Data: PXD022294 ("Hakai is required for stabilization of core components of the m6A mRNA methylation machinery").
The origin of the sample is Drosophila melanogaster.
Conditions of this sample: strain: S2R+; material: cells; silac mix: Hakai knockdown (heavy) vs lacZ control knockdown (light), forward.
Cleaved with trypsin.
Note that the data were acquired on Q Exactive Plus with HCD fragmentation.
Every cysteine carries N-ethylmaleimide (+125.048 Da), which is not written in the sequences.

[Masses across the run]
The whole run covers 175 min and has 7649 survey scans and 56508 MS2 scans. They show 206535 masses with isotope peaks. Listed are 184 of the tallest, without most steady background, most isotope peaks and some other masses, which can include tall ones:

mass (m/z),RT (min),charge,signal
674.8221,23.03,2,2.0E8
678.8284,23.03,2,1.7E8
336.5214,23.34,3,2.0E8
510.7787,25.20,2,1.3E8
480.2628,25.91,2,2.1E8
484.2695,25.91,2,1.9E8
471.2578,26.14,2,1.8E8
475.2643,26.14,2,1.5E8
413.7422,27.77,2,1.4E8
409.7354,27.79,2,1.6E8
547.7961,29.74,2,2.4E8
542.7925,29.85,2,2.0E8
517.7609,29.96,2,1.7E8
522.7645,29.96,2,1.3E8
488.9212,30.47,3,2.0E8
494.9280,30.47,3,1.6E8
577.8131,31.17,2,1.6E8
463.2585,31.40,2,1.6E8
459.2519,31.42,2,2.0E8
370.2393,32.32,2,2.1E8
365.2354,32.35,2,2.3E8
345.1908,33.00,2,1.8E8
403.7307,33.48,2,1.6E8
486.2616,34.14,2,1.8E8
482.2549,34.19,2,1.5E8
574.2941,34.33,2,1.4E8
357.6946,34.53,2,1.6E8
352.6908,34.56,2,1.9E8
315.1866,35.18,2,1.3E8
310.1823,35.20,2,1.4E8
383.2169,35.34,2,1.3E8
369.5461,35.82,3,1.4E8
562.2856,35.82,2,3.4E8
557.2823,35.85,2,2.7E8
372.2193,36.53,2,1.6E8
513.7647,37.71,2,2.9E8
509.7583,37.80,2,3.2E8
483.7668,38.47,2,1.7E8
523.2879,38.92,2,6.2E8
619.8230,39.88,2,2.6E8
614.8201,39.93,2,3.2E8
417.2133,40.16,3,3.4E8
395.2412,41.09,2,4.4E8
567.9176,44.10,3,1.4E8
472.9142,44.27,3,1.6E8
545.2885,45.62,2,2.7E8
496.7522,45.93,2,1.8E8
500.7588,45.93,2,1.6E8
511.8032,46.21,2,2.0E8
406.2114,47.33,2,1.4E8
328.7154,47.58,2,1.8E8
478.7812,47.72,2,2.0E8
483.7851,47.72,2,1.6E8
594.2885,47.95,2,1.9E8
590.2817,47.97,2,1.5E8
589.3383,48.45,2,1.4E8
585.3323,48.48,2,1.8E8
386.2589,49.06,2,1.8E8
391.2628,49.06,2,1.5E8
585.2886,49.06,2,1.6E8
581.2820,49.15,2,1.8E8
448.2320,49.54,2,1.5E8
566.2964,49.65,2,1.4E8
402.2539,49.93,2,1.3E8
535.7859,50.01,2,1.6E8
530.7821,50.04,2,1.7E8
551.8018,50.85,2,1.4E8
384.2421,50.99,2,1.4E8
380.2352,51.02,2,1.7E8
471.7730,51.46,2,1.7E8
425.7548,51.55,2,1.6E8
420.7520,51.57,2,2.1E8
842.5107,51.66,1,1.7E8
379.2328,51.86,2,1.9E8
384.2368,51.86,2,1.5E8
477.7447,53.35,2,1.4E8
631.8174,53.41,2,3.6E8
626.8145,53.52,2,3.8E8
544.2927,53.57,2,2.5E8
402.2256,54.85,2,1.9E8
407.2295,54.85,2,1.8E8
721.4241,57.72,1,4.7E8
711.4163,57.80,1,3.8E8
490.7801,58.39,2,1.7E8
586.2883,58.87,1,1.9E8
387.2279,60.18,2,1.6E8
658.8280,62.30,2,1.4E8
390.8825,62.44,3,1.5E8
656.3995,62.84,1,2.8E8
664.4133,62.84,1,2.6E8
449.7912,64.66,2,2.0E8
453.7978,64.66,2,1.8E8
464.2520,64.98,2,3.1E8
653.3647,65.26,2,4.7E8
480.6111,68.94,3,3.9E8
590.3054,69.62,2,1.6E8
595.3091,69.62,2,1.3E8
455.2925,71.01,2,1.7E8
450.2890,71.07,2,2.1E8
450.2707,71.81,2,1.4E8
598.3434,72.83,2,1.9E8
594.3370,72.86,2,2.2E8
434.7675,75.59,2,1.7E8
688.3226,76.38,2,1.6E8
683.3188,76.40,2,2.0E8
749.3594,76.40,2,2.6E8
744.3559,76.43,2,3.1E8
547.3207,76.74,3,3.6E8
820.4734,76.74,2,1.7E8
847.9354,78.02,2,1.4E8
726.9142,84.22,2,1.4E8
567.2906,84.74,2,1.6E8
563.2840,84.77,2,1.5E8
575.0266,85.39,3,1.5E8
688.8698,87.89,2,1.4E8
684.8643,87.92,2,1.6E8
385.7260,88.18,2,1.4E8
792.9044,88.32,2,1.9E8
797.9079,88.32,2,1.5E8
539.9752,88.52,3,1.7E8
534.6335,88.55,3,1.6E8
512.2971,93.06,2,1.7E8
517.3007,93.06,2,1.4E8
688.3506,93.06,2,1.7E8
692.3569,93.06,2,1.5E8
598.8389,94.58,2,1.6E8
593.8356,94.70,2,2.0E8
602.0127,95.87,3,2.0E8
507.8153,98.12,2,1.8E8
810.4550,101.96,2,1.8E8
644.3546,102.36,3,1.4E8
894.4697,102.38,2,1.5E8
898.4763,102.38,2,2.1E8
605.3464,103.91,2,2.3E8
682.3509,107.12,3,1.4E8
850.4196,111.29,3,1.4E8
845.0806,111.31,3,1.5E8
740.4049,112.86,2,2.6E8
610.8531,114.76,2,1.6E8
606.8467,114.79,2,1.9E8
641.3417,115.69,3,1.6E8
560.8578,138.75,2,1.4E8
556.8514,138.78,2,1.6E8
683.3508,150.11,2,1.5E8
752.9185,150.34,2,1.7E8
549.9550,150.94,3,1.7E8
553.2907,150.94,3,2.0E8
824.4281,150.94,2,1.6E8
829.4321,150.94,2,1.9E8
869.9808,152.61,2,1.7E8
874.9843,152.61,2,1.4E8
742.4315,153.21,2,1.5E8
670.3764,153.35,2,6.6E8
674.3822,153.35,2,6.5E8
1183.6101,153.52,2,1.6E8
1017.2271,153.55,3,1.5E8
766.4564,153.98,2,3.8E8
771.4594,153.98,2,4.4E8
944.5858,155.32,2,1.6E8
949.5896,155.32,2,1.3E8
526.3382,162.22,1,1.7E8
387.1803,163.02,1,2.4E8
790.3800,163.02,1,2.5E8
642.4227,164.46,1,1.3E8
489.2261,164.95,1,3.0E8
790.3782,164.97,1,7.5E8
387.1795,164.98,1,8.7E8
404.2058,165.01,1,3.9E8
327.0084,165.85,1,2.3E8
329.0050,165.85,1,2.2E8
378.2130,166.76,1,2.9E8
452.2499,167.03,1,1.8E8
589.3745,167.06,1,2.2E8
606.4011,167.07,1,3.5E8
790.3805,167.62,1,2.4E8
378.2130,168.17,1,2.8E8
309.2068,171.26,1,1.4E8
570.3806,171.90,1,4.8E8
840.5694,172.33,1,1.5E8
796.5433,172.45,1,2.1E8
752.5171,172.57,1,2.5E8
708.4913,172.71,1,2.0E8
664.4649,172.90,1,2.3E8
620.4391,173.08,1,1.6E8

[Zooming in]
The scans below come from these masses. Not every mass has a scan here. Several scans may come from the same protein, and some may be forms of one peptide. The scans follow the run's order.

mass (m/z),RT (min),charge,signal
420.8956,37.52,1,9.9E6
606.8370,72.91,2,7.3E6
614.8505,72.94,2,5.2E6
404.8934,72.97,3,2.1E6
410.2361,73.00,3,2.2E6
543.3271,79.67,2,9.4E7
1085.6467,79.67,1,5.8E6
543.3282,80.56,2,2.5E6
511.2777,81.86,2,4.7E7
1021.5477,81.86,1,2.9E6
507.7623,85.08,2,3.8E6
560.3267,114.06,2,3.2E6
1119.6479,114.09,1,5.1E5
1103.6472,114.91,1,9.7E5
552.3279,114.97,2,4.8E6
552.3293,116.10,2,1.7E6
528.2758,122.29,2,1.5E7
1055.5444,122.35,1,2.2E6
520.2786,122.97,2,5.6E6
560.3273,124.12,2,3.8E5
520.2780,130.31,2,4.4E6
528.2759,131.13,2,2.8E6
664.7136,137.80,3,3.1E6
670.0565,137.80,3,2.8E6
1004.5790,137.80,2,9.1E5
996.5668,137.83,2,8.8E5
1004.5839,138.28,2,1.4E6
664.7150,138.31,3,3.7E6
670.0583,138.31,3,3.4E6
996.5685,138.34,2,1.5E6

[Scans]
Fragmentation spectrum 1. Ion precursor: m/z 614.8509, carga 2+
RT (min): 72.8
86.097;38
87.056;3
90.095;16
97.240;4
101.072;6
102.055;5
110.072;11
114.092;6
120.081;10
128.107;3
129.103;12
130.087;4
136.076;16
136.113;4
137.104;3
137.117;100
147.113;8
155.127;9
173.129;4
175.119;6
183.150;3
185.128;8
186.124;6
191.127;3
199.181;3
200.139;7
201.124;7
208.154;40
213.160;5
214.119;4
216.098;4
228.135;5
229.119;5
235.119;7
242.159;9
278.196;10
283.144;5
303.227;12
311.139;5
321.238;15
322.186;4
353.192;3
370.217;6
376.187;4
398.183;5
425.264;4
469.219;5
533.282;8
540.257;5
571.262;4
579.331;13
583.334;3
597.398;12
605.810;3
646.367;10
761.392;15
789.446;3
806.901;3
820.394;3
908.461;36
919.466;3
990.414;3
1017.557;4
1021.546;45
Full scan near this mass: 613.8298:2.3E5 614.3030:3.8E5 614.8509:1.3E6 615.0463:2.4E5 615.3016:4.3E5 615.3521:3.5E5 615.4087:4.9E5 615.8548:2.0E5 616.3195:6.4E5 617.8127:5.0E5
Fragment annotation: 155.127 (y1 +K(+8.01)), 242.159 (y2 +S), 370.217 (y3 +Q), 533.282 (y4 +Y), 646.367 (y5 +L), 761.392 (y6 +D), 908.461 (y7 +F), 1021.546 (y8 +L), 579.331 (y9^2+ +K(+8.01)), 208.154 (b2 +AK(+8.01)), 321.238 (b3 +L), 583.334 (b5 +FD), 137.117 (y1-H2O), 353.192 (y3-NH3), 191.127 (b2-NH3), 303.227 (b3-H2O), 201.124 (internal DL-CO), 216.098 (internal QS), 229.119 (internal DL), 376.187 (internal LFD), 86.097 (L/I immonium), 101.072 (Q immonium), 120.081 (F immonium), 136.076 (Y immonium)
Match: AK(+8.01)LFDLYQSK(+8.01)
Confidence: 0.99
Alternative assignments: none
From: T-complex protein 1 subunit theta (CCT8, Q7K3J0)

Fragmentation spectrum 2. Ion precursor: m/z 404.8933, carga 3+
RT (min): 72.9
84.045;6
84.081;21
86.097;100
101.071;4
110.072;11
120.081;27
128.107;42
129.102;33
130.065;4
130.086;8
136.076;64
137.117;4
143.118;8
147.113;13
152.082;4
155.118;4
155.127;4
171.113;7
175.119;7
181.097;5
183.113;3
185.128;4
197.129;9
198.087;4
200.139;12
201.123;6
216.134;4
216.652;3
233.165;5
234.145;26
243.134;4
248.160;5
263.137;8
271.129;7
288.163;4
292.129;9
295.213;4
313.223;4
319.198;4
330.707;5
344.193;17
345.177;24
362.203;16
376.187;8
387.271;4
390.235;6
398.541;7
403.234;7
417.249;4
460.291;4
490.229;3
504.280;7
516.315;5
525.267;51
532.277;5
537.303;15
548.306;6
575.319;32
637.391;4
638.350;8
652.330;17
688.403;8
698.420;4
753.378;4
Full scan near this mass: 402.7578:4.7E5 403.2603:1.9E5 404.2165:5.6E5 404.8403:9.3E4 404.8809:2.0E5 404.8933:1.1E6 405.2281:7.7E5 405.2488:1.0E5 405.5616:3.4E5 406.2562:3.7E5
Fragment annotation: 147.113 (y1 +K), 234.145 (y2 +S), 362.203 (y3 +Q), 525.267 (y4 +Y), 263.137 (y4^2+), 638.350 (y5 +L), 753.378 (y6 +D), 200.139 (b2 +AK), 313.223 (b3 +L), 460.291 (b4 +F), 575.319 (b5 +D), 288.163 (b5^2+), 688.403 (b6 +L), 129.102 (y1-H2O), 130.086 (y1-NH3), 216.134 (y2-H2O), 344.193 (y3-H2O), 345.177 (y3-NH3), 183.113 (b2-NH3), 295.213 (b3-H2O), 292.129 (internal YQ), 376.187 (internal LFD), 504.280 (internal KLFD), 84.045 (Q-NH3 immonium), 84.081 (K-NH3 immonium), 86.097 (L/I immonium), 101.071 (Q immonium), 120.081 (F immonium), 136.076 (Y immonium)
Match: AKLFDLYQSK
Confidence: 0.99
Alternative assignments: none
From: T-complex protein 1 subunit theta (CCT8, Q7K3J0)

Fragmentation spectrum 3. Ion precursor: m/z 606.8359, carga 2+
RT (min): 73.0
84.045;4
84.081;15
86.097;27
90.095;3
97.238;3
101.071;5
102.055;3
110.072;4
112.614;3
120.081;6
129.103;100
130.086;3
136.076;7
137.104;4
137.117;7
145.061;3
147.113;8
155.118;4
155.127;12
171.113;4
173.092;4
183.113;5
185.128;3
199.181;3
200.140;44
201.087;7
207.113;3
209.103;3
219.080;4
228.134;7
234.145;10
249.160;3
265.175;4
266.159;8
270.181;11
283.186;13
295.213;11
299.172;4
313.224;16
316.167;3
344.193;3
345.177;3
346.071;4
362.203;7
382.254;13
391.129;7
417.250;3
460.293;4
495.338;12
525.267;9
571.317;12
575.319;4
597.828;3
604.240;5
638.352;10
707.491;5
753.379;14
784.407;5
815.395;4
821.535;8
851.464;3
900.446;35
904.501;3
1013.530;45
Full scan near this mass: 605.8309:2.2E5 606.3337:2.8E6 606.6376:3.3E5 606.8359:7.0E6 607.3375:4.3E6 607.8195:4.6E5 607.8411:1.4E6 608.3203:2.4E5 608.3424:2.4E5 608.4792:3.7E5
Same neutral mass as scan 2, in a different charge state and at about the same time. Recurring here: that scan's b4, b5, y1, y2, y3, y4, y5 and y6.
Fragment annotation: 147.113 (y1 +K), 234.145 (y2 +S), 362.203 (y3 +Q), 525.267 (y4 +Y), 638.352 (y5 +L), 753.379 (y6 +D), 900.446 (y7 +F), 1013.530 (y8 +L), 571.317 (y9^2+ +K), 200.140 (b2 +AK), 313.224 (b3 +L), 460.293 (b4 +F), 575.319 (b5 +D), 851.464 (b7 +LY), 129.103 (y1-H2O), 130.086 (y1-NH3), 344.193 (y3-H2O), 345.177 (y3-NH3), 183.113 (b2-NH3), 295.213 (b3-H2O), 597.828 (p-H2O^2+), 84.045 (Q-NH3 immonium), 84.081 (K-NH3 immonium), 86.097 (L/I immonium), 101.071 (Q immonium), 120.081 (F immonium), 136.076 (Y immonium)
Match: AKLFDLYQSK
Confidence: 0.99
Alternative assignments: none
From: T-complex protein 1 subunit theta (CCT8, Q7K3J0)

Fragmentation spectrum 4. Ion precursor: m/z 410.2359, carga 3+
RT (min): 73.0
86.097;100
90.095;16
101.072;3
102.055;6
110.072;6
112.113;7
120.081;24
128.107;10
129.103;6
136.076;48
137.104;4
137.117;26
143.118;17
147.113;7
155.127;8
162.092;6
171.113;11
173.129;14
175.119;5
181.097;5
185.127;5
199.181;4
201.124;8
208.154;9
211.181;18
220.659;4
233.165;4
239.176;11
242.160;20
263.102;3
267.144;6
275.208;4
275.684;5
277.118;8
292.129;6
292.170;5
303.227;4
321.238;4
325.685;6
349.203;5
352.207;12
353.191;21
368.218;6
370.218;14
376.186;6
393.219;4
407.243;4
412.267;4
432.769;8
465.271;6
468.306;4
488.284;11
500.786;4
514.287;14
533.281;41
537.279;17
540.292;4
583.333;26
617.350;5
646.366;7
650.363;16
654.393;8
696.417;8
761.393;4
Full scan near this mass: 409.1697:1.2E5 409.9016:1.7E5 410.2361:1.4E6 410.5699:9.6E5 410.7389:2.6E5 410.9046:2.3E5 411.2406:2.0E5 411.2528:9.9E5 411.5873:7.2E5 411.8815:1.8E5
Same neutral mass as scan 1, at another charge and at about the same time. Recurring here: scan 1's b3, b5, y1, y2, y3, y4, y5 and y6.
Fragment annotation: 155.127 (y1 +K(+8.01)), 242.160 (y2 +S), 370.218 (y3 +Q), 533.281 (y4 +Y), 267.144 (y4^2+), 646.366 (y5 +L), 761.393 (y6 +D), 208.154 (b2 +AK(+8.01)), 321.238 (b3 +L), 468.306 (b4 +F), 583.333 (b5 +D), 292.170 (b5^2+), 696.417 (b6 +L), 137.117 (y1-H2O), 352.207 (y3-H2O), 353.191 (y3-NH3), 303.227 (b3-H2O), 263.102 (internal FD), 292.129 (internal YQ), 376.186 (internal LFD), 86.097 (L/I immonium), 101.072 (Q immonium), 120.081 (F immonium), 136.076 (Y immonium)
Match: AK(+8.01)LFDLYQSK(+8.01)
Confidence: 0.99
Alternative assignments: none
From: T-complex protein 1 subunit theta (CCT8, Q7K3J0)

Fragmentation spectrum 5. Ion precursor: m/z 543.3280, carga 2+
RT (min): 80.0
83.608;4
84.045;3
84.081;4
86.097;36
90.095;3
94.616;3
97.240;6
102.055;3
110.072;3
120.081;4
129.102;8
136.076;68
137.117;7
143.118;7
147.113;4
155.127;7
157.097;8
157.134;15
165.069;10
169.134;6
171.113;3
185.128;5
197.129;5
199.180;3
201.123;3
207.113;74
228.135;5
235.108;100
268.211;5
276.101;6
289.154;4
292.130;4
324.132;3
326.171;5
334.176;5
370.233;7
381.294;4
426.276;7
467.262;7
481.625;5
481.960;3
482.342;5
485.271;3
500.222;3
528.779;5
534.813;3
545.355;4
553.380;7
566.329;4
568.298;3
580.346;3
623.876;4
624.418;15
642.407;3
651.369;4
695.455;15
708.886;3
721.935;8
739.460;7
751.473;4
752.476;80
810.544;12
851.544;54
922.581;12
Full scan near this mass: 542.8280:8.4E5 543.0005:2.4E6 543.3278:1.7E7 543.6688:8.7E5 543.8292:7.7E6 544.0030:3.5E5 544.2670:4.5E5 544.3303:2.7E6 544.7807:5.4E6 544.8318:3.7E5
Fragment annotation: 155.127 (y1 +K(+8.01)), 268.211 (y2 +L), 381.294 (y3 +I), 482.342 (y4 +T), 553.380 (y5 +A), 624.418 (y6 +A), 695.455 (y7 +A), 752.476 (y8 +G), 851.544 (y9 +V), 426.276 (y9^2+), 922.581 (y10 +A), 235.108 (b2 +YA), 334.176 (b3 +V), 137.117 (y1-H2O), 207.113 (a2), 534.813 (p-NH3^2+), 129.102 (internal VG-CO), 143.118 (internal AV-CO), 157.097 (internal VG), 171.113 (internal AV), 228.135 (internal AVG), 86.097 (L/I immonium), 136.076 (Y immonium)
Match: YAVGAAATILK(+8.01)
Confidence: 0.99
Alternative assignments: none
From: T-complex protein 1 subunit theta (CCT8, Q7K3J0)

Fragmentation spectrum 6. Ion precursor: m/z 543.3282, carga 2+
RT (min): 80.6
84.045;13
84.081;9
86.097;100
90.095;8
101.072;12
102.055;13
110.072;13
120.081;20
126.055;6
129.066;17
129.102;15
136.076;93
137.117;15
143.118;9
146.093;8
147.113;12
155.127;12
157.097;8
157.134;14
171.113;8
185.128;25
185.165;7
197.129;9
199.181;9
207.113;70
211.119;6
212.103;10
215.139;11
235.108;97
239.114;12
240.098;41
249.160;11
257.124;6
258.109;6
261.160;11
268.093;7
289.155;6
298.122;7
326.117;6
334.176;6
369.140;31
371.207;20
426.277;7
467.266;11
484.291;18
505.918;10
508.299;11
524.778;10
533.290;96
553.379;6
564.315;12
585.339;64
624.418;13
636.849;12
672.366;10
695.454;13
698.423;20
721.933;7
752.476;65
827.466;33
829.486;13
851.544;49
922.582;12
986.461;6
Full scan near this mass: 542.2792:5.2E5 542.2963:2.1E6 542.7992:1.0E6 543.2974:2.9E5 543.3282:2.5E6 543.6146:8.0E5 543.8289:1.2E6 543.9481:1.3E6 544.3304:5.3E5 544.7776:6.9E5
The same precursor as scan 5. The peaks in common include that scan's y1, y5, y6, y7, y8, y9, y9^2+ and y10.
Fragment annotation: 155.127 (y1 +K(+8.01)), 553.379 (y5), 624.418 (y6 +A), 695.454 (y7 +A), 752.476 (y8 +G), 851.544 (y9 +V), 426.277 (y9^2+), 922.582 (y10 +A), 235.108 (b2 +YA), 334.176 (b3 +V), 137.117 (y1-H2O), 207.113 (a2), 101.072 (internal GA-CO), 129.066 (internal GA), 129.102 (internal VG-CO), 143.118 (internal AV-CO), 157.097 (internal VG), 171.113 (internal AV), 197.129 (internal TI-H2O), 215.139 (internal TI), 86.097 (L/I immonium), 136.076 (Y immonium)
Match: YAVGAAATILK(+8.01)
Confidence: 0.99
Alternative assignments: none
From: T-complex protein 1 subunit theta (CCT8, Q7K3J0)

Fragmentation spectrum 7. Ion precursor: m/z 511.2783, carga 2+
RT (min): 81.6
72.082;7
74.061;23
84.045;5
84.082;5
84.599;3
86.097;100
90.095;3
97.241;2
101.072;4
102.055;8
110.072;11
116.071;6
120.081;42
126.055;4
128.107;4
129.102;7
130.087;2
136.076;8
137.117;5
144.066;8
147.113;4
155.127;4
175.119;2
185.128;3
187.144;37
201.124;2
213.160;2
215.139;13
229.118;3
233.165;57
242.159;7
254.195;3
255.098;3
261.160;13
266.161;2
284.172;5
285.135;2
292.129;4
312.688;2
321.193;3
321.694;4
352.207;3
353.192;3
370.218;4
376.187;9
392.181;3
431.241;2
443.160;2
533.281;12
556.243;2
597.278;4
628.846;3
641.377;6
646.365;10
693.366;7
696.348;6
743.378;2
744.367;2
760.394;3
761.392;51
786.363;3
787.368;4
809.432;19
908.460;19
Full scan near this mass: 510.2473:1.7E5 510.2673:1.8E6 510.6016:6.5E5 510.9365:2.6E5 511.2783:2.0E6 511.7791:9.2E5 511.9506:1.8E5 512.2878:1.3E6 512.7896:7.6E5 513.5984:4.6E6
Relative to scan 4, the neutral mass is about 207.14 Da lighter. Recurring here: scan 4's y1, y2, y3, y4, y5 and y6. Shifted by that mass: that scan's b4 to 261.160 (b2 here), b5 to 376.187 (b3 here).
Fragment annotation: 155.127 (y1 +K(+8.01)), 242.159 (y2 +S), 370.218 (y3 +Q), 533.281 (y4 +Y), 646.365 (y5 +L), 761.392 (y6 +D), 908.460 (y7 +F), 261.160 (b2 +LF), 376.187 (b3 +D), 137.117 (y1-H2O), 352.207 (y3-H2O), 353.192 (y3-NH3), 743.378 (y6-H2O), 744.367 (y6-NH3), 233.165 (a2), 201.124 (internal DL-CO), 229.118 (internal DL), 292.129 (internal YQ), 392.181 (internal DLY), 84.045 (Q-NH3 immonium), 86.097 (L/I immonium), 101.072 (Q immonium), 120.081 (F immonium), 136.076 (Y immonium)
Match: LFDLYQSK(+8.01)
Confidence: 0.99
Alternative assignments: none
From: T-complex protein 1 subunit theta (CCT8, Q7K3J0)

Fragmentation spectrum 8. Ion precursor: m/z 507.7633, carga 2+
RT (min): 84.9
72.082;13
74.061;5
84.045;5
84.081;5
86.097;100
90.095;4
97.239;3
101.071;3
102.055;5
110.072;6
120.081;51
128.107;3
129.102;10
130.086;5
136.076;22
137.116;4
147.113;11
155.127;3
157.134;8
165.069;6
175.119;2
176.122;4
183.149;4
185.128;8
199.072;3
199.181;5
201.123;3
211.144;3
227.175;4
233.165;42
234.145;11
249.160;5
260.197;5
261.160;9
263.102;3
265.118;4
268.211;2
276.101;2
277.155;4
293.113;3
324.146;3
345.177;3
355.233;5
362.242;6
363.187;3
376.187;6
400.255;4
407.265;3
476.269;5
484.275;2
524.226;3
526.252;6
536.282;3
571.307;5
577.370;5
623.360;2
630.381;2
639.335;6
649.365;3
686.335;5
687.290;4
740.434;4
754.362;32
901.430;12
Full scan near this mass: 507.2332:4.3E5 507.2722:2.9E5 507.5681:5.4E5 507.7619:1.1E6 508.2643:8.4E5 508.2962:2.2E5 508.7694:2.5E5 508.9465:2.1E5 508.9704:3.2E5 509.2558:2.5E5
Relative to scan 7, this peptide measures about 7.03 Da lighter. Shared peaks include scan 7's b2 and b3. Shifted by that mass: that scan's y3 to 363.187, y4 to 526.252, y5 to 639.335, y6 to 754.362, y7 to 901.430.
Fragment annotation: 147.113 (y1 +K), 234.145 (y2 +S), 363.187 (y3 +Q(+0.98)), 526.252 (y4 +Y), 639.335 (y5 +L), 754.362 (y6 +D), 901.430 (y7 +F), 261.160 (b2 +LF), 376.187 (b3 +D), 129.102 (y1-H2O), 130.086 (y1-NH3), 345.177 (y3-H2O), 233.165 (a2), 249.160 (internal LY-CO), 263.102 (internal FD), 265.118 (internal YQ(+0.98)-CO), 277.155 (internal LY), 293.113 (internal YQ(+0.98)), 84.081 (K-NH3 immonium), 86.097 (L/I immonium), 120.081 (F immonium), 136.076 (Y immonium)
Match: LFDLYQ(+0.98)SK
Confidence: 0.99
Alternative assignments: none
From: T-complex protein 1 subunit theta (CCT8, Q7K3J0)

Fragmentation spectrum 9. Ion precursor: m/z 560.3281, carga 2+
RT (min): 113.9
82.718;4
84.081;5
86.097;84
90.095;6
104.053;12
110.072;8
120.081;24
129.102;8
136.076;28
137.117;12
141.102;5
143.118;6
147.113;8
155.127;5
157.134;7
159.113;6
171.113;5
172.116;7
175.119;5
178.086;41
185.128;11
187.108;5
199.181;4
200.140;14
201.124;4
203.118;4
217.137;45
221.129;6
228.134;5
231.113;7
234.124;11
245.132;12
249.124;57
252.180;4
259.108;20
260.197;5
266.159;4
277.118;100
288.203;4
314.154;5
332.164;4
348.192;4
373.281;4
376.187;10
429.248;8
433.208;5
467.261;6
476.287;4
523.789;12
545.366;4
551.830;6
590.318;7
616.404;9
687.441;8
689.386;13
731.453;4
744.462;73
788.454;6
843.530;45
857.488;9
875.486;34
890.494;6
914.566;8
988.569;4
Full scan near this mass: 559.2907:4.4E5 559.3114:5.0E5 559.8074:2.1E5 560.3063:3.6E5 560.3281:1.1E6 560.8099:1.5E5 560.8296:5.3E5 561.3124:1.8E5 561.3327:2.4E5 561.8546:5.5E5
Fragment annotation: 147.113 (y1 +K), 260.197 (y2 +L), 373.281 (y3 +I), 545.366 (y5 +AT), 616.404 (y6 +A), 687.441 (y7 +A), 744.462 (y8 +G), 843.530 (y9 +V), 914.566 (y10 +A), 277.118 (b2 +(+42.01)-YA), 376.187 (b3 +V), 433.208 (b4 +G), 129.102 (y1-H2O), 259.108 (b2-H2O), 178.086 (a1), 249.124 (a2), 348.192 (a3), 143.118 (internal AV-CO), 171.113 (internal AV), 228.134 (internal AVG), 84.081 (K-NH3 immonium), 86.097 (L/I immonium), 136.076 (Y immonium)
Match: (+42.01)-YAVGAAATILK
Confidence: 0.85
Alternative assignments: none
From: T-complex protein 1 subunit theta (CCT8, Q7K3J0)

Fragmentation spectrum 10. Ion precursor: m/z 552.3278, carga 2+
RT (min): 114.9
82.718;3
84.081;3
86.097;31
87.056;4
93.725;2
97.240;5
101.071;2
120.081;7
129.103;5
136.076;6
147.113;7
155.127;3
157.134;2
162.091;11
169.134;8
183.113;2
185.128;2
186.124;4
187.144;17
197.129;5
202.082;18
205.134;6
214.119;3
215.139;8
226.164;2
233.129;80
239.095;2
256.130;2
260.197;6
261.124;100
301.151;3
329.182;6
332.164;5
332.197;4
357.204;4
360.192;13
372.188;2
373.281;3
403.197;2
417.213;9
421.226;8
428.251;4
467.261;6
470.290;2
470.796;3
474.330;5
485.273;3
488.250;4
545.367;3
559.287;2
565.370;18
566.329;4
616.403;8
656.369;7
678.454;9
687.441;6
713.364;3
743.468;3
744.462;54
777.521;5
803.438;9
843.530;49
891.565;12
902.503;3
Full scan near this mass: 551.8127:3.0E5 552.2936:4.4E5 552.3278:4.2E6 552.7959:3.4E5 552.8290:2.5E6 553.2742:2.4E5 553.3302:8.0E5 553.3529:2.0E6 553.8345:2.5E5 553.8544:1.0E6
Relative to scan 9, the neutral mass is about 16.00 Da lighter. Recurring here: that scan's y1, y2, y3, y5, y6, y7, y8 and y9. Moved by the same mass: that scan's b2 to 261.124, b3 to 360.192, b4 to 417.213.
Fragment annotation: 147.113 (y1 +K), 260.197 (y2 +L), 373.281 (y3 +I), 474.330 (y4 +T), 545.367 (y5 +A), 616.403 (y6 +A), 687.441 (y7 +A), 744.462 (y8 +G), 843.530 (y9 +V), 261.124 (b2 +(+26.02)-YA), 360.192 (b3 +V), 417.213 (b4 +G), 488.250 (b5 +A), 559.287 (b6 +A), 129.103 (y1-H2O), 713.364 (b8-H2O), 162.091 (a1), 233.129 (a2), 332.197 (a3), 187.144 (internal TI-CO), 197.129 (internal TI-H2O), 214.119 (internal AAA), 215.139 (internal TI), 84.081 (K-NH3 immonium), 86.097 (L/I immonium), 136.076 (Y immonium)
Match: (+26.02)-YAVGAAATILK
Confidence: 0.85
Alternative assignments: none
From: T-complex protein 1 subunit theta (CCT8, Q7K3J0)

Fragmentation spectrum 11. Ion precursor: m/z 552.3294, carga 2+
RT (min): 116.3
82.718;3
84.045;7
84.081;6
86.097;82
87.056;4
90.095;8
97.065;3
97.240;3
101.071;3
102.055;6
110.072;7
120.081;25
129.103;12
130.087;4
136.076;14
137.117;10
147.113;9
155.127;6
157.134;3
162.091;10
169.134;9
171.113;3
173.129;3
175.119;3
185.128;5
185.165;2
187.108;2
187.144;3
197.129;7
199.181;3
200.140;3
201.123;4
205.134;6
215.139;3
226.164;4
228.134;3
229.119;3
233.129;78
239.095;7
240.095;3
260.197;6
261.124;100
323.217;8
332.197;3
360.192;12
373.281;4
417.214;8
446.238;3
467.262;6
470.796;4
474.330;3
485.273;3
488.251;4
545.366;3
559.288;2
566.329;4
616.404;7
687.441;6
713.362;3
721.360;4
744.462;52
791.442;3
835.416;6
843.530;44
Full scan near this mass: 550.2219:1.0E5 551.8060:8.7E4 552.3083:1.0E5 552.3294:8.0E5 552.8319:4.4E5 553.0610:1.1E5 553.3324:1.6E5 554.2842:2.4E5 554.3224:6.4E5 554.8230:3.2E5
The same precursor as scan 10. The peaks in common include scan 10's y2, y3, y4, y5, y6, y7, y8 and y9.
Fragment annotation: 147.113 (y1 +K), 260.197 (y2 +L), 373.281 (y3 +I), 474.330 (y4 +T), 545.366 (y5 +A), 616.404 (y6 +A), 687.441 (y7 +A), 744.462 (y8 +G), 843.530 (y9 +V), 261.124 (b2 +(+26.02)-YA), 360.192 (b3 +V), 417.214 (b4 +G), 488.251 (b5 +A), 559.288 (b6 +A), 129.103 (y1-H2O), 130.087 (y1-NH3), 713.362 (b8-H2O), 162.091 (a1), 233.129 (a2), 332.197 (a3), 171.113 (internal AV), 187.144 (internal TI-CO), 197.129 (internal TI-H2O), 215.139 (internal TI), 228.134 (internal AVG), 84.081 (K-NH3 immonium), 86.097 (L/I immonium), 136.076 (Y immonium)
Match: (+26.02)-YAVGAAATILK
Confidence: 0.80
Alternative assignments: none
From: T-complex protein 1 subunit theta (CCT8, Q7K3J0), if the peptide is right

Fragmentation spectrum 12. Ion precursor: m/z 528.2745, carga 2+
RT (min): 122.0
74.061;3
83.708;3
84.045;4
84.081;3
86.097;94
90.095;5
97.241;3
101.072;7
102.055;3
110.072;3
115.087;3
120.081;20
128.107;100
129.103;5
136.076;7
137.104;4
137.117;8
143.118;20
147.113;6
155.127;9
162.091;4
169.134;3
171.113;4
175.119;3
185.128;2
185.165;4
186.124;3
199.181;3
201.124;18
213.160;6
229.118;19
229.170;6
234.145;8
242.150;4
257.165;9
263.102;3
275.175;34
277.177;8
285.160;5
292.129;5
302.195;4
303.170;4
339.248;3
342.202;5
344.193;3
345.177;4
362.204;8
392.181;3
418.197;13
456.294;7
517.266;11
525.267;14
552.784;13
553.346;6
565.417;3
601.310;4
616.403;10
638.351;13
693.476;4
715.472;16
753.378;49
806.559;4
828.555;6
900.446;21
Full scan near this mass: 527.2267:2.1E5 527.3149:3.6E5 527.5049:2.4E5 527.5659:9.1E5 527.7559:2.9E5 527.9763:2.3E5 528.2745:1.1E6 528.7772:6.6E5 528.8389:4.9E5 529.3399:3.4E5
Compared with scan 3, the neutral mass is about 157.12 Da lighter. Recurring here: that scan's y1, y2, y3, y4, y5, y6 and y7. Shifted by that mass: that scan's b4 to 303.170 (b2 here), b5 to 418.197 (b3 here).
Fragment annotation: 147.113 (y1 +K), 234.145 (y2 +S), 362.204 (y3 +Q), 525.267 (y4 +Y), 638.351 (y5 +L), 753.378 (y6 +D), 900.446 (y7 +F), 303.170 (b2 +(+42.01)-LF), 418.197 (b3 +D), 129.103 (y1-H2O), 344.193 (y3-H2O), 345.177 (y3-NH3), 285.160 (b2-H2O), 128.107 (a1), 275.175 (a2), 201.124 (internal DL-CO), 229.118 (internal DL), 263.102 (internal FD), 292.129 (internal YQ), 392.181 (internal DLY), 84.045 (Q-NH3 immonium), 84.081 (K-NH3 immonium), 86.097 (L/I immonium), 101.072 (Q immonium), 120.081 (F immonium), 136.076 (Y immonium)
Match: (+42.01)-LFDLYQSK
Confidence: 0.85
Alternative assignments: none
From: T-complex protein 1 subunit theta (CCT8, Q7K3J0)

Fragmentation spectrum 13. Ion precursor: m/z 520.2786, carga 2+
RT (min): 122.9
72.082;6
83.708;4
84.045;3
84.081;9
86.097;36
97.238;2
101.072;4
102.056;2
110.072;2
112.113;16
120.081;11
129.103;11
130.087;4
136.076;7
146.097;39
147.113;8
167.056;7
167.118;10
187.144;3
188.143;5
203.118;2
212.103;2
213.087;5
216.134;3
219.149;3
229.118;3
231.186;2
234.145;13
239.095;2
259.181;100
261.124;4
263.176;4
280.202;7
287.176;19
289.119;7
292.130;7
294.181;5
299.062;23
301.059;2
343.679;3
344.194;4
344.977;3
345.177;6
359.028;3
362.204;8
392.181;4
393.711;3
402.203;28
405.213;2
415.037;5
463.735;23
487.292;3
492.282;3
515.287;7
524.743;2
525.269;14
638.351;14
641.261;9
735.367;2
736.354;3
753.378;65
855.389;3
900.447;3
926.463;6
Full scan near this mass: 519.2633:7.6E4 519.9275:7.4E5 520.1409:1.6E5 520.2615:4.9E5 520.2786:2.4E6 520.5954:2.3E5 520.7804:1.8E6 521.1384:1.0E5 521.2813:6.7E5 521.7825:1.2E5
Fragment annotation: 147.113 (y1 +K), 234.145 (y2 +S), 362.204 (y3 +Q), 525.269 (y4 +Y), 638.351 (y5 +L), 753.378 (y6 +D), 900.447 (y7 +F), 287.176 (b2 +(+26.02)-LF), 402.203 (b3 +D), 515.287 (b4 +L), 129.103 (y1-H2O), 130.087 (y1-NH3), 216.134 (y2-H2O), 344.194 (y3-H2O), 345.177 (y3-NH3), 735.367 (y6-H2O), 736.354 (y6-NH3), 112.113 (a1), 259.181 (a2), 487.292 (a4), 229.118 (internal DL), 292.130 (internal YQ), 392.181 (internal DLY), 405.213 (internal LYQ), 84.045 (Q-NH3 immonium), 84.081 (K-NH3 immonium), 86.097 (L/I immonium), 101.072 (Q immonium), 120.081 (F immonium), 136.076 (Y immonium)
Match: (+26.02)-LFDLYQSK
Confidence: 0.45
Alternative assignments: none
From: T-complex protein 1 subunit theta (CCT8, Q7K3J0), if the peptide is right

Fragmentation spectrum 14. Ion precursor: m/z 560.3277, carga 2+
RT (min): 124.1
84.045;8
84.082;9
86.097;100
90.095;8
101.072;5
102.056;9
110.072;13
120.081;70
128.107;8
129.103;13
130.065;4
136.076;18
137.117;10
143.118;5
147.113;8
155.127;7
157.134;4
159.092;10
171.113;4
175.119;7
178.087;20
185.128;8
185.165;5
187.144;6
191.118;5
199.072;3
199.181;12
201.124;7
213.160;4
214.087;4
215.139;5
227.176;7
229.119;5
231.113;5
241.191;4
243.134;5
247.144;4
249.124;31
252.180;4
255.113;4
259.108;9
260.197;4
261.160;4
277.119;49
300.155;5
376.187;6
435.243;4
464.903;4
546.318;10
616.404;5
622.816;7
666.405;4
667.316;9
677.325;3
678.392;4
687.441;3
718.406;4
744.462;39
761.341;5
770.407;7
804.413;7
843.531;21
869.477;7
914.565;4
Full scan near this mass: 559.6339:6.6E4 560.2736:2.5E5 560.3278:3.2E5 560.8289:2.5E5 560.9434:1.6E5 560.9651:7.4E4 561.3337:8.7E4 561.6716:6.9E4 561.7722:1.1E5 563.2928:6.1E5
The same precursor as scan 9, but 10 min later. Recurring here: scan 9's b3, y1, y2, y6, y7, y8, y9 and y10.
Fragment annotation: 147.113 (y1 +K), 260.197 (y2 +L), 616.404 (y6), 687.441 (y7 +A), 744.462 (y8 +G), 843.531 (y9 +V), 914.565 (y10 +A), 277.119 (b2 +(+42.01)-YA), 376.187 (b3 +V), 129.103 (y1-H2O), 259.108 (b2-H2O), 178.087 (a1), 249.124 (a2), 143.118 (internal AV-CO), 171.113 (internal AV), 187.144 (internal TI-CO), 199.181 (internal IL-CO), 215.139 (internal TI), 227.176 (internal IL), 84.082 (K-NH3 immonium), 86.097 (L/I immonium), 136.076 (Y immonium)
Match: (+42.01)-YAVGAAATILK
Confidence: 0.80
Alternative assignments: none
From: T-complex protein 1 subunit theta (CCT8, Q7K3J0), if the peptide is right

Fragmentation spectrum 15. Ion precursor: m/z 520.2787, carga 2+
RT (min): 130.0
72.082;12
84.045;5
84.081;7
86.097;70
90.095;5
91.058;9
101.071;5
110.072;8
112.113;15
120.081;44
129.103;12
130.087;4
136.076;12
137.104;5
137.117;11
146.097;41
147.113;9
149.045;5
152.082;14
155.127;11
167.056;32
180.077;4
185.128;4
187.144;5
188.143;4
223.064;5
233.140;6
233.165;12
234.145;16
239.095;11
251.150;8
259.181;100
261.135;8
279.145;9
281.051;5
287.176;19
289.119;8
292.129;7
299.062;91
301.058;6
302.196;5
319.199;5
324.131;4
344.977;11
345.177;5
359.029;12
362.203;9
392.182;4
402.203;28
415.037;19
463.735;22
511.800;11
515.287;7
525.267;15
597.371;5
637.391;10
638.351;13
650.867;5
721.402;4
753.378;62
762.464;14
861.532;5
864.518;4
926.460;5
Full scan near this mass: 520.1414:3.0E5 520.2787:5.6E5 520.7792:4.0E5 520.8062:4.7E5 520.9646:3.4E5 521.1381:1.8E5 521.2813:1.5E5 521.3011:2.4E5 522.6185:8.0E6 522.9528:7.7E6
Fragment annotation: no assignments
Match: unidentified

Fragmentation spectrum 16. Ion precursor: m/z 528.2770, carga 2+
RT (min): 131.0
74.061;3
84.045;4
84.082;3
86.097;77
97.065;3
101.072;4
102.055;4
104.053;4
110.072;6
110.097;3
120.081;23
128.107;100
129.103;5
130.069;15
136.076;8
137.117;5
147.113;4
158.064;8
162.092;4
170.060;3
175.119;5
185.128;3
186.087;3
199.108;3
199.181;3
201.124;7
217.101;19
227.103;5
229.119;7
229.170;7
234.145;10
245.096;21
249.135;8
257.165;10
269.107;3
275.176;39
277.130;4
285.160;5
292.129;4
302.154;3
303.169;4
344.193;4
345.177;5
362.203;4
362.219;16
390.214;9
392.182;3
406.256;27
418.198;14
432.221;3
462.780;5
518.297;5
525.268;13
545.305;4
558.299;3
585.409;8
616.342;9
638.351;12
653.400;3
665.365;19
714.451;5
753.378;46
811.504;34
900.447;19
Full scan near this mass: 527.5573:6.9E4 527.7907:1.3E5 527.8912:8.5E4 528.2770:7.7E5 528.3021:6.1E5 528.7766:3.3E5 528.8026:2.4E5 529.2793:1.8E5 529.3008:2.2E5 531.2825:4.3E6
The same precursor as scan 12, but 9 min later. Shared peaks include that scan's b3, y1, y2, y3, y4, y5, y6 and y7.
Fragment annotation: 147.113 (y1 +K), 234.145 (y2 +S), 362.203 (y3 +Q), 525.268 (y4 +Y), 638.351 (y5 +L), 753.378 (y6 +D), 900.447 (y7 +F), 303.169 (b2 +(+42.01)-LF), 418.198 (b3 +D), 129.103 (y1-H2O), 344.193 (y3-H2O), 345.177 (y3-NH3), 285.160 (b2-H2O), 128.107 (a1), 275.176 (a2), 201.124 (internal DL-CO), 229.119 (internal DL), 292.129 (internal YQ), 392.182 (internal DLY), 84.045 (Q-NH3 immonium), 84.082 (K-NH3 immonium), 86.097 (L/I immonium), 101.072 (Q immonium), 120.081 (F immonium), 136.076 (Y immonium)
Match: (+42.01)-LFDLYQSK
Confidence: 0.85
Alternative assignments: none
From: T-complex protein 1 subunit theta (CCT8, Q7K3J0)

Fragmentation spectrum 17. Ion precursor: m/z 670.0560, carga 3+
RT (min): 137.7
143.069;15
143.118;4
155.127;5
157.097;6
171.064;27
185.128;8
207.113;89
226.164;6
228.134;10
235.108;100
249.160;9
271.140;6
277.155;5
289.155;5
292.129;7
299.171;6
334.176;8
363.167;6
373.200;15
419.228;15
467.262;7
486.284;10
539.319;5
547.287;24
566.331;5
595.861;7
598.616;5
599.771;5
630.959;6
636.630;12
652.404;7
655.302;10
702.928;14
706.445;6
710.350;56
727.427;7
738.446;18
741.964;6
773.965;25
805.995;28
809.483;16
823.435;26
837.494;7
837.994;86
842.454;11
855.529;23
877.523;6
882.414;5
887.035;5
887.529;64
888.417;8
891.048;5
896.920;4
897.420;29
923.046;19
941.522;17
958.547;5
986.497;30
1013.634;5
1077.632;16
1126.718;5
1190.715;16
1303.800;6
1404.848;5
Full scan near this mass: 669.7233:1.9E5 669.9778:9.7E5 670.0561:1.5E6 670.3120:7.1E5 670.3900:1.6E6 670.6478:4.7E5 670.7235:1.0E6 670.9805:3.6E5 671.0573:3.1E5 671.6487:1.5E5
Compared with scan 6, the neutral mass is about 922.50 Da heavier. Recurring here: that scan's b2, b3 and y1. Moved by the same mass, divided by the ion's charge: scan 6's y9^2+ to 887.529 (y17^2+ here).
Fragment annotation: 155.127 (y1 +K(+8.01)), 226.164 (y2 +A), 373.200 (y3 +M(+15.99)), 486.284 (y4 +I), 727.427 (y6 +QI), 842.454 (y7 +D), 941.522 (y8 +V), 1077.632 (y9 +K(+8.01)), 539.319 (y9^2+), 1190.715 (y10 +L), 595.861 (y10^2+), 1303.800 (y11 +I), 652.404 (y11^2+), 1404.848 (y12 +T), 702.928 (y12^2+), 738.446 (y13^2+ +A), 773.965 (y14^2+ +A), 809.483 (y15^2+ +A), 837.994 (y16^2+ +G), 887.529 (y17^2+ +V), 923.046 (y18^2+ +A), 235.108 (b2 +YA), 334.176 (b3 +V), 877.523 (y8-CH4SO), 1013.634 (y9-CH4SO), 1126.718 (y10-CH4SO), 706.445 (y13-CH4SO^2+), 741.964 (y14-CH4SO^2+), 805.995 (y16-CH4SO^2+), 855.529 (y17-CH4SO^2+), 891.048 (y18-CH4SO^2+), 207.113 (a2), 157.097 (internal VG), 228.134 (internal AVG), 271.140 (internal GAAA), 299.171 (internal AVGA)
Match: YAVGAAATILK(+8.01)VDQIIM(+15.99)AK(+8.01)
Confidence: 0.99
Alternative assignments: none
From: T-complex protein 1 subunit theta (CCT8, Q7K3J0)

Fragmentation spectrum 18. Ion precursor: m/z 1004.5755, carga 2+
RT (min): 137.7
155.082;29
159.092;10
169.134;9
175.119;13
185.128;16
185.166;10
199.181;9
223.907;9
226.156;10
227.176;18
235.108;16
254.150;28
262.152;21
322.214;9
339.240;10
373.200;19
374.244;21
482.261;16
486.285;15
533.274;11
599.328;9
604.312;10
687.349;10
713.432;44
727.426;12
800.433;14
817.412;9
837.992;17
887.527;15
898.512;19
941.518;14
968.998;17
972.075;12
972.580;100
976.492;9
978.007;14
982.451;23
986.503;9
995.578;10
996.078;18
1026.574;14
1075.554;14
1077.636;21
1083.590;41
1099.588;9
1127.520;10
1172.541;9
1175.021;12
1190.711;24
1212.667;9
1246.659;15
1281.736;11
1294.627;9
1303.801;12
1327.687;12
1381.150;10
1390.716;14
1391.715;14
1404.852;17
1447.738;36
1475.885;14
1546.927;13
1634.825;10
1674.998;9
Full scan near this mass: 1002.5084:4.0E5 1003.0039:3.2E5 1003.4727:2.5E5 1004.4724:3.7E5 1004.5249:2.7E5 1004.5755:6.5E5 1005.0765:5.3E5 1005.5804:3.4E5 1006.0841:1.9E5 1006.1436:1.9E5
The same neutral mass as scan 17, at another charge and at about the same time. Shared peaks include that scan's y6, y8, y9, y10, y11, y12, y16^2+ and y17^2+.
Fragment annotation: 373.200 (y3 +M(+15.99)AK(+8.01)), 486.285 (y4 +I), 727.426 (y6 +QI), 941.518 (y8 +VD), 1077.636 (y9 +K(+8.01)), 1190.711 (y10 +L), 1303.801 (y11 +I), 1404.852 (y12 +T), 1475.885 (y13 +A), 1546.927 (y14 +A), 1674.998 (y16 +GA), 837.992 (y16^2+), 887.527 (y17^2+ +V), 235.108 (b2 +YA), 533.274 (b6), 604.312 (b7 +A), 1281.736 (b13), 687.349 (b8-H2O), 800.433 (b9-H2O), 972.580 (p-CH4SO^2+), 995.578 (p-H2O^2+), 996.078 (p-NH3^2+)
Match: YAVGAAATILK(+8.01)VDQIIM(+15.99)AK(+8.01)
Confidence: 0.90
Alternative assignments: none
From: T-complex protein 1 subunit theta (CCT8, Q7K3J0)

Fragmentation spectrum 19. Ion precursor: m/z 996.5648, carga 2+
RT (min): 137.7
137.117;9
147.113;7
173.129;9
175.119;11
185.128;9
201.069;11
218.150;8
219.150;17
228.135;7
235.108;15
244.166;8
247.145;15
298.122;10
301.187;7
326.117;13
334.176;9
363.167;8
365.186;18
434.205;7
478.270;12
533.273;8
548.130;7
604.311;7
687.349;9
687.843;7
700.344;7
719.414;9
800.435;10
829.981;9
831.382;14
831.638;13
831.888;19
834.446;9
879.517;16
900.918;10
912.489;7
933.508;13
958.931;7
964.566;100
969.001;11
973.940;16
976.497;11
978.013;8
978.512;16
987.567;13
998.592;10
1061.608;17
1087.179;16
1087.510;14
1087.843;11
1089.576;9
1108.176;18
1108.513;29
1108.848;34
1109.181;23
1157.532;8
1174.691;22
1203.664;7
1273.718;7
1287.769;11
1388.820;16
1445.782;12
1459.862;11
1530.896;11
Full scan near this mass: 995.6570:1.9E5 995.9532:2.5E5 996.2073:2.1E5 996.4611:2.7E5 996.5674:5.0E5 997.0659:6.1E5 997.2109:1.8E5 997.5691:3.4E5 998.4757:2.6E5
Relative to scan 18, the neutral mass is about 16.02 Da lighter. Recurring here: that scan's b2, b6 and b7. Moved by the same mass: that scan's y9 to 1061.608, y10 to 1174.691, y11 to 1287.769, y12 to 1388.820, y13 to 1459.862.
Fragment annotation: 147.113 (y1 +K), 218.150 (y2 +A), 365.186 (y3 +M(+15.99)), 478.270 (y4 +I), 719.414 (y6 +QI), 834.446 (y7 +D), 933.508 (y8 +V), 1061.608 (y9 +K), 1174.691 (y10 +L), 1287.769 (y11 +I), 1388.820 (y12 +T), 1459.862 (y13 +A), 1530.896 (y14 +A), 829.981 (y16^2+ +GA), 879.517 (y17^2+ +V), 235.108 (b2 +YA), 334.176 (b3 +V), 533.273 (b6 +GAA), 604.311 (b7 +A), 1273.718 (b13), 301.187 (y3-CH4SO), 687.349 (b8-H2O), 800.435 (b9-H2O), 964.566 (p-CH4SO^2+), 987.567 (p-H2O^2+), 228.135 (internal AVG)
Match: YAVGAAATILKVDQIIM(+15.99)AK
Confidence: 0.99
Alternative assignments: none
From: T-complex protein 1 subunit theta (CCT8, Q7K3J0)

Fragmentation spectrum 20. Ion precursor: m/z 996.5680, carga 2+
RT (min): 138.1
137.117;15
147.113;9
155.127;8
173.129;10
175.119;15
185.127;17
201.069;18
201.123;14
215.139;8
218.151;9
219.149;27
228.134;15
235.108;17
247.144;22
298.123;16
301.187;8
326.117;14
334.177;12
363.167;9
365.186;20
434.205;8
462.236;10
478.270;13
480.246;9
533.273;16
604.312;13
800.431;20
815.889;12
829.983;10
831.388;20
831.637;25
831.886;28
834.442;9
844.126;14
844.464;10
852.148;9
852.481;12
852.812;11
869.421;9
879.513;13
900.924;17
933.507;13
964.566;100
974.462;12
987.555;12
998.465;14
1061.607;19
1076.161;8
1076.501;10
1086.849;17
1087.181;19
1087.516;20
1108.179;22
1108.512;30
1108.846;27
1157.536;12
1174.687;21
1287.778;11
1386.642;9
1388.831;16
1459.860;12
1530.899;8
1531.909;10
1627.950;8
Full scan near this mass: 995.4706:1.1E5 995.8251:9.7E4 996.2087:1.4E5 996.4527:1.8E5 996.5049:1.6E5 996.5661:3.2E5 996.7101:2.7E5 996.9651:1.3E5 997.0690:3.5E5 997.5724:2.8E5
The same precursor as scan 19 and at about the same time. The peaks in common include that scan's y9, y10, y11, y12, y13, y14, y16^2+ and y17^2+.
Fragment annotation: 147.113 (y1 +K), 218.151 (y2 +A), 365.186 (y3 +M(+15.99)), 478.270 (y4 +I), 834.442 (y7 +DQI), 933.507 (y8 +V), 1061.607 (y9 +K), 1174.687 (y10 +L), 1287.778 (y11 +I), 1388.831 (y12 +T), 1459.860 (y13 +A), 1530.899 (y14 +A), 829.983 (y16^2+ +GA), 879.513 (y17^2+ +V), 235.108 (b2 +YA), 334.177 (b3 +V), 462.236 (b5 +GA), 533.273 (b6 +A), 604.312 (b7 +A), 1627.950 (b16), 201.123 (y2-NH3), 301.187 (y3-CH4SO), 800.431 (b9-H2O), 964.566 (p-CH4SO^2+), 987.555 (p-H2O^2+), 228.134 (internal AVG), 1531.909 (y14 13C)
Match: YAVGAAATILKVDQIIM(+15.99)AK
Confidence: 0.99
Alternative assignments: none
From: T-complex protein 1 subunit theta (CCT8, Q7K3J0)

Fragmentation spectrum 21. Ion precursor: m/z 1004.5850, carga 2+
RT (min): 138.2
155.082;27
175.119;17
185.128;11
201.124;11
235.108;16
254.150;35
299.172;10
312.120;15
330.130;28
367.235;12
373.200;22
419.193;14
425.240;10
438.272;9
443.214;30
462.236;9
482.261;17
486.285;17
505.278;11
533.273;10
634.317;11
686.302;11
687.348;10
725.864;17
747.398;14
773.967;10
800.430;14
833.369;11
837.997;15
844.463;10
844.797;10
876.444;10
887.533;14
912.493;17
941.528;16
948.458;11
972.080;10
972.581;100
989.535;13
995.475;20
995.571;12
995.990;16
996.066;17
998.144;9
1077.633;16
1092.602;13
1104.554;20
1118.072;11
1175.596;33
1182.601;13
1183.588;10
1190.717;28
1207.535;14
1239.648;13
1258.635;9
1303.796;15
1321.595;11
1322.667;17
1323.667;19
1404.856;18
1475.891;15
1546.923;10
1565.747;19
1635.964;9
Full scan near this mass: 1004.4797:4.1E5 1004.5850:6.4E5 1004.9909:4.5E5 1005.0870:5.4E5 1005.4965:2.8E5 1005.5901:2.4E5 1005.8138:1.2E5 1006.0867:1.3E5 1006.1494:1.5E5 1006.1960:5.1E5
Same neutral mass as scan 17, in a different charge state and at about the same time. The peaks in common include that scan's y8, y9, y10, y11, y12, y14^2+, y16^2+ and y17^2+.
Fragment annotation: 373.200 (y3 +M(+15.99)AK(+8.01)), 486.285 (y4 +I), 941.528 (y8), 1077.633 (y9 +K(+8.01)), 1190.717 (y10 +L), 1303.796 (y11 +I), 1404.856 (y12 +T), 1475.891 (y13 +A), 1546.923 (y14 +A), 773.967 (y14^2+), 837.997 (y16^2+ +GA), 887.533 (y17^2+ +V), 235.108 (b2 +YA), 462.236 (b5 +VGA), 533.273 (b6 +A), 1635.964 (b16), 687.348 (b8-H2O), 800.430 (b9-H2O), 505.278 (a6), 972.581 (p-CH4SO^2+), 995.571 (p-H2O^2+), 996.066 (p-NH3^2+), 299.172 (internal AVGA)
Match: YAVGAAATILK(+8.01)VDQIIM(+15.99)AK(+8.01)
Confidence: 0.99
Alternative assignments: none
From: T-complex protein 1 subunit theta (CCT8, Q7K3J0)

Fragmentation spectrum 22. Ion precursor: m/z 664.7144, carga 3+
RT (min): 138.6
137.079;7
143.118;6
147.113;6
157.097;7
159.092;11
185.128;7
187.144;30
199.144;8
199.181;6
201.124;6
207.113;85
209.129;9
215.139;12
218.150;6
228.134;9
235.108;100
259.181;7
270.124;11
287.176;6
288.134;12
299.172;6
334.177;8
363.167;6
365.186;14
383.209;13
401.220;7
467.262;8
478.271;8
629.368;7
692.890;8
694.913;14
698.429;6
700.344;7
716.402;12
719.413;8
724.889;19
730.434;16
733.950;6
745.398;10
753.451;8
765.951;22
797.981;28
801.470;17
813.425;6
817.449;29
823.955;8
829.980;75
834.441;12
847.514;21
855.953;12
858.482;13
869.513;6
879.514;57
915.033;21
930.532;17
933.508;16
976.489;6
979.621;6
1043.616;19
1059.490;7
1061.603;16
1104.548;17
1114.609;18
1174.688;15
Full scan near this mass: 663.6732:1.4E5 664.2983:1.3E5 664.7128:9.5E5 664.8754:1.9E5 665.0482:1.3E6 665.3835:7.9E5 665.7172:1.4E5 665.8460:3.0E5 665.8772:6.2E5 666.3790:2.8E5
Same neutral mass as scan 20, in a different charge state and at about the same time. The peaks in common include scan 20's y3, y4, y7, y8, y9, y10, y16^2+ and y17^2+.
Fragment annotation: 147.113 (y1 +K), 218.150 (y2 +A), 365.186 (y3 +M(+15.99)), 478.271 (y4 +I), 719.413 (y6 +QI), 834.441 (y7 +D), 933.508 (y8 +V), 467.262 (y8^2+), 1061.603 (y9 +K), 1174.688 (y10 +L), 694.913 (y12^2+ +TI), 730.434 (y13^2+ +A), 765.951 (y14^2+ +A), 801.470 (y15^2+ +A), 829.980 (y16^2+ +G), 879.514 (y17^2+ +V), 915.033 (y18^2+ +A), 235.108 (b2 +YA), 334.177 (b3 +V), 201.124 (y2-NH3), 869.513 (y8-CH4SO), 698.429 (y13-CH4SO^2+), 733.950 (y14-CH4SO^2+), 797.981 (y16-CH4SO^2+), 847.514 (y17-CH4SO^2+), 207.113 (a2), 157.097 (internal VG), 187.144 (internal TI-CO), 215.139 (internal TI), 228.134 (internal AVG), 299.172 (internal AVGA)
Match: YAVGAAATILKVDQIIM(+15.99)AK
Confidence: 0.99
Alternative assignments: none
From: T-complex protein 1 subunit theta (CCT8, Q7K3J0)

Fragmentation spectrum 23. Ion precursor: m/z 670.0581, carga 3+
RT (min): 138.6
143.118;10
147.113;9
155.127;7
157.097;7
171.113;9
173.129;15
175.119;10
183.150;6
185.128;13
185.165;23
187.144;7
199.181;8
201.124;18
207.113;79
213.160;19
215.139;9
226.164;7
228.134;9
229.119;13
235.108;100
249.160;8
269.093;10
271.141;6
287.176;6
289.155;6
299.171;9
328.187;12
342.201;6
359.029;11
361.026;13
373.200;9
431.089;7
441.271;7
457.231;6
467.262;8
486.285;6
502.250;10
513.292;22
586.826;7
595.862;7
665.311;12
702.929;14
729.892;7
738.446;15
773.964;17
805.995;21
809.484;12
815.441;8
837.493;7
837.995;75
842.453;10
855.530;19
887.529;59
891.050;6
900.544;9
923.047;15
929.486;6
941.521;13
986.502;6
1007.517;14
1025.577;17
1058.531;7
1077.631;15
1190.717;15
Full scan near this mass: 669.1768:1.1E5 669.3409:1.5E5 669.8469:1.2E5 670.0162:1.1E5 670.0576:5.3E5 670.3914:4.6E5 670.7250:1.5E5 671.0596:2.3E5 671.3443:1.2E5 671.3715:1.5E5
Same neutral mass as scan 21, at another charge and at about the same time. The peaks in common include that scan's y3, y4, y8, y9, y10, y14^2+, y16^2+ and y17^2+.
Fragment annotation: 155.127 (y1 +K(+8.01)), 226.164 (y2 +A), 373.200 (y3 +M(+15.99)), 486.285 (y4 +I), 842.453 (y7 +DQI), 941.521 (y8 +V), 1077.631 (y9 +K(+8.01)), 1190.717 (y10 +L), 595.862 (y10^2+), 702.929 (y12^2+ +TI), 738.446 (y13^2+ +A), 773.964 (y14^2+ +A), 809.484 (y15^2+ +A), 837.995 (y16^2+ +G), 887.529 (y17^2+ +V), 923.047 (y18^2+ +A), 235.108 (b2 +YA), 805.995 (y16-CH4SO^2+), 855.530 (y17-CH4SO^2+), 891.050 (y18-CH4SO^2+), 207.113 (a2), 143.118 (internal AV-CO), 157.097 (internal VG), 171.113 (internal AV), 187.144 (internal TI-CO), 215.139 (internal TI), 228.134 (internal AVG), 271.141 (internal GAAA), 299.171 (internal AVGA)
Match: YAVGAAATILK(+8.01)VDQIIM(+15.99)AK(+8.01)
Confidence: 0.99
Alternative assignments: none
From: T-complex protein 1 subunit theta (CCT8, Q7K3J0)

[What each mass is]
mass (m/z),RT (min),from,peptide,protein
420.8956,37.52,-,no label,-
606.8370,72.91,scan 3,AKLFDLYQSK,CCT8
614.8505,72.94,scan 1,AK(+8.01)LFDLYQSK(+8.01),CCT8
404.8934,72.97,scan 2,AKLFDLYQSK,CCT8
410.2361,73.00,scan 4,AK(+8.01)LFDLYQSK(+8.01),CCT8
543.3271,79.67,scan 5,YAVGAAATILK(+8.01),CCT8
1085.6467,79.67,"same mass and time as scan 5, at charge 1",YAVGAAATILK(+8.01),CCT8
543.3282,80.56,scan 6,YAVGAAATILK(+8.01),CCT8
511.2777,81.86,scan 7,LFDLYQSK(+8.01),CCT8
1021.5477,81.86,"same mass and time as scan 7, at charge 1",LFDLYQSK(+8.01),CCT8
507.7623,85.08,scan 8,LFDLYQ(+0.98)SK,CCT8
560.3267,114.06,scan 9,(+42.01)-YAVGAAATILK,CCT8
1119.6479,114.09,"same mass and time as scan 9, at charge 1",(+42.01)-YAVGAAATILK,CCT8
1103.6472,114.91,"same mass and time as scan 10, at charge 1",(+26.02)-YAVGAAATILK,CCT8
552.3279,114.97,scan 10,(+26.02)-YAVGAAATILK,CCT8
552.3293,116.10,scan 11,(+26.02)-YAVGAAATILK (uncertain),"CCT8, if the peptide is right"
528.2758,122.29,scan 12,(+42.01)-LFDLYQSK,CCT8
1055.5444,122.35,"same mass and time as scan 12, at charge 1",(+42.01)-LFDLYQSK,CCT8
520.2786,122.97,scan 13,(+26.02)-LFDLYQSK (only a guess),"CCT8, if the peptide is right"
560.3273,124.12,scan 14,(+42.01)-YAVGAAATILK (uncertain),"CCT8, if the peptide is right"
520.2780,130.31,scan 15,no label,-
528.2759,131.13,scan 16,(+42.01)-LFDLYQSK,CCT8
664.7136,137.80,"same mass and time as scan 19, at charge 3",YAVGAAATILKVDQIIM(+15.99)AK,CCT8
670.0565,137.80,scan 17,YAVGAAATILK(+8.01)VDQIIM(+15.99)AK(+8.01),CCT8
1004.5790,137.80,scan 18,YAVGAAATILK(+8.01)VDQIIM(+15.99)AK(+8.01),CCT8
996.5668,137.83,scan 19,YAVGAAATILKVDQIIM(+15.99)AK,CCT8
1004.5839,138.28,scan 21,YAVGAAATILK(+8.01)VDQIIM(+15.99)AK(+8.01),CCT8
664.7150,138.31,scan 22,YAVGAAATILKVDQIIM(+15.99)AK,CCT8
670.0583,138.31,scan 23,YAVGAAATILK(+8.01)VDQIIM(+15.99)AK(+8.01),CCT8
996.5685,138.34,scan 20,YAVGAAATILKVDQIIM(+15.99)AK,CCT8

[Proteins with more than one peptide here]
- Scans 1, 2, 3, 4, 5, 6, 7, 8, 9, 10, 12, 16, 17, 18, 19, 20, 21, 22 and 23: 4 peptides of T-complex protein 1 subunit theta (CCT8, Q7K3J0). These scans cover residues 496-505 and 511-529 of its 546 residues. Scans 11, 13 and 14 may belong here too.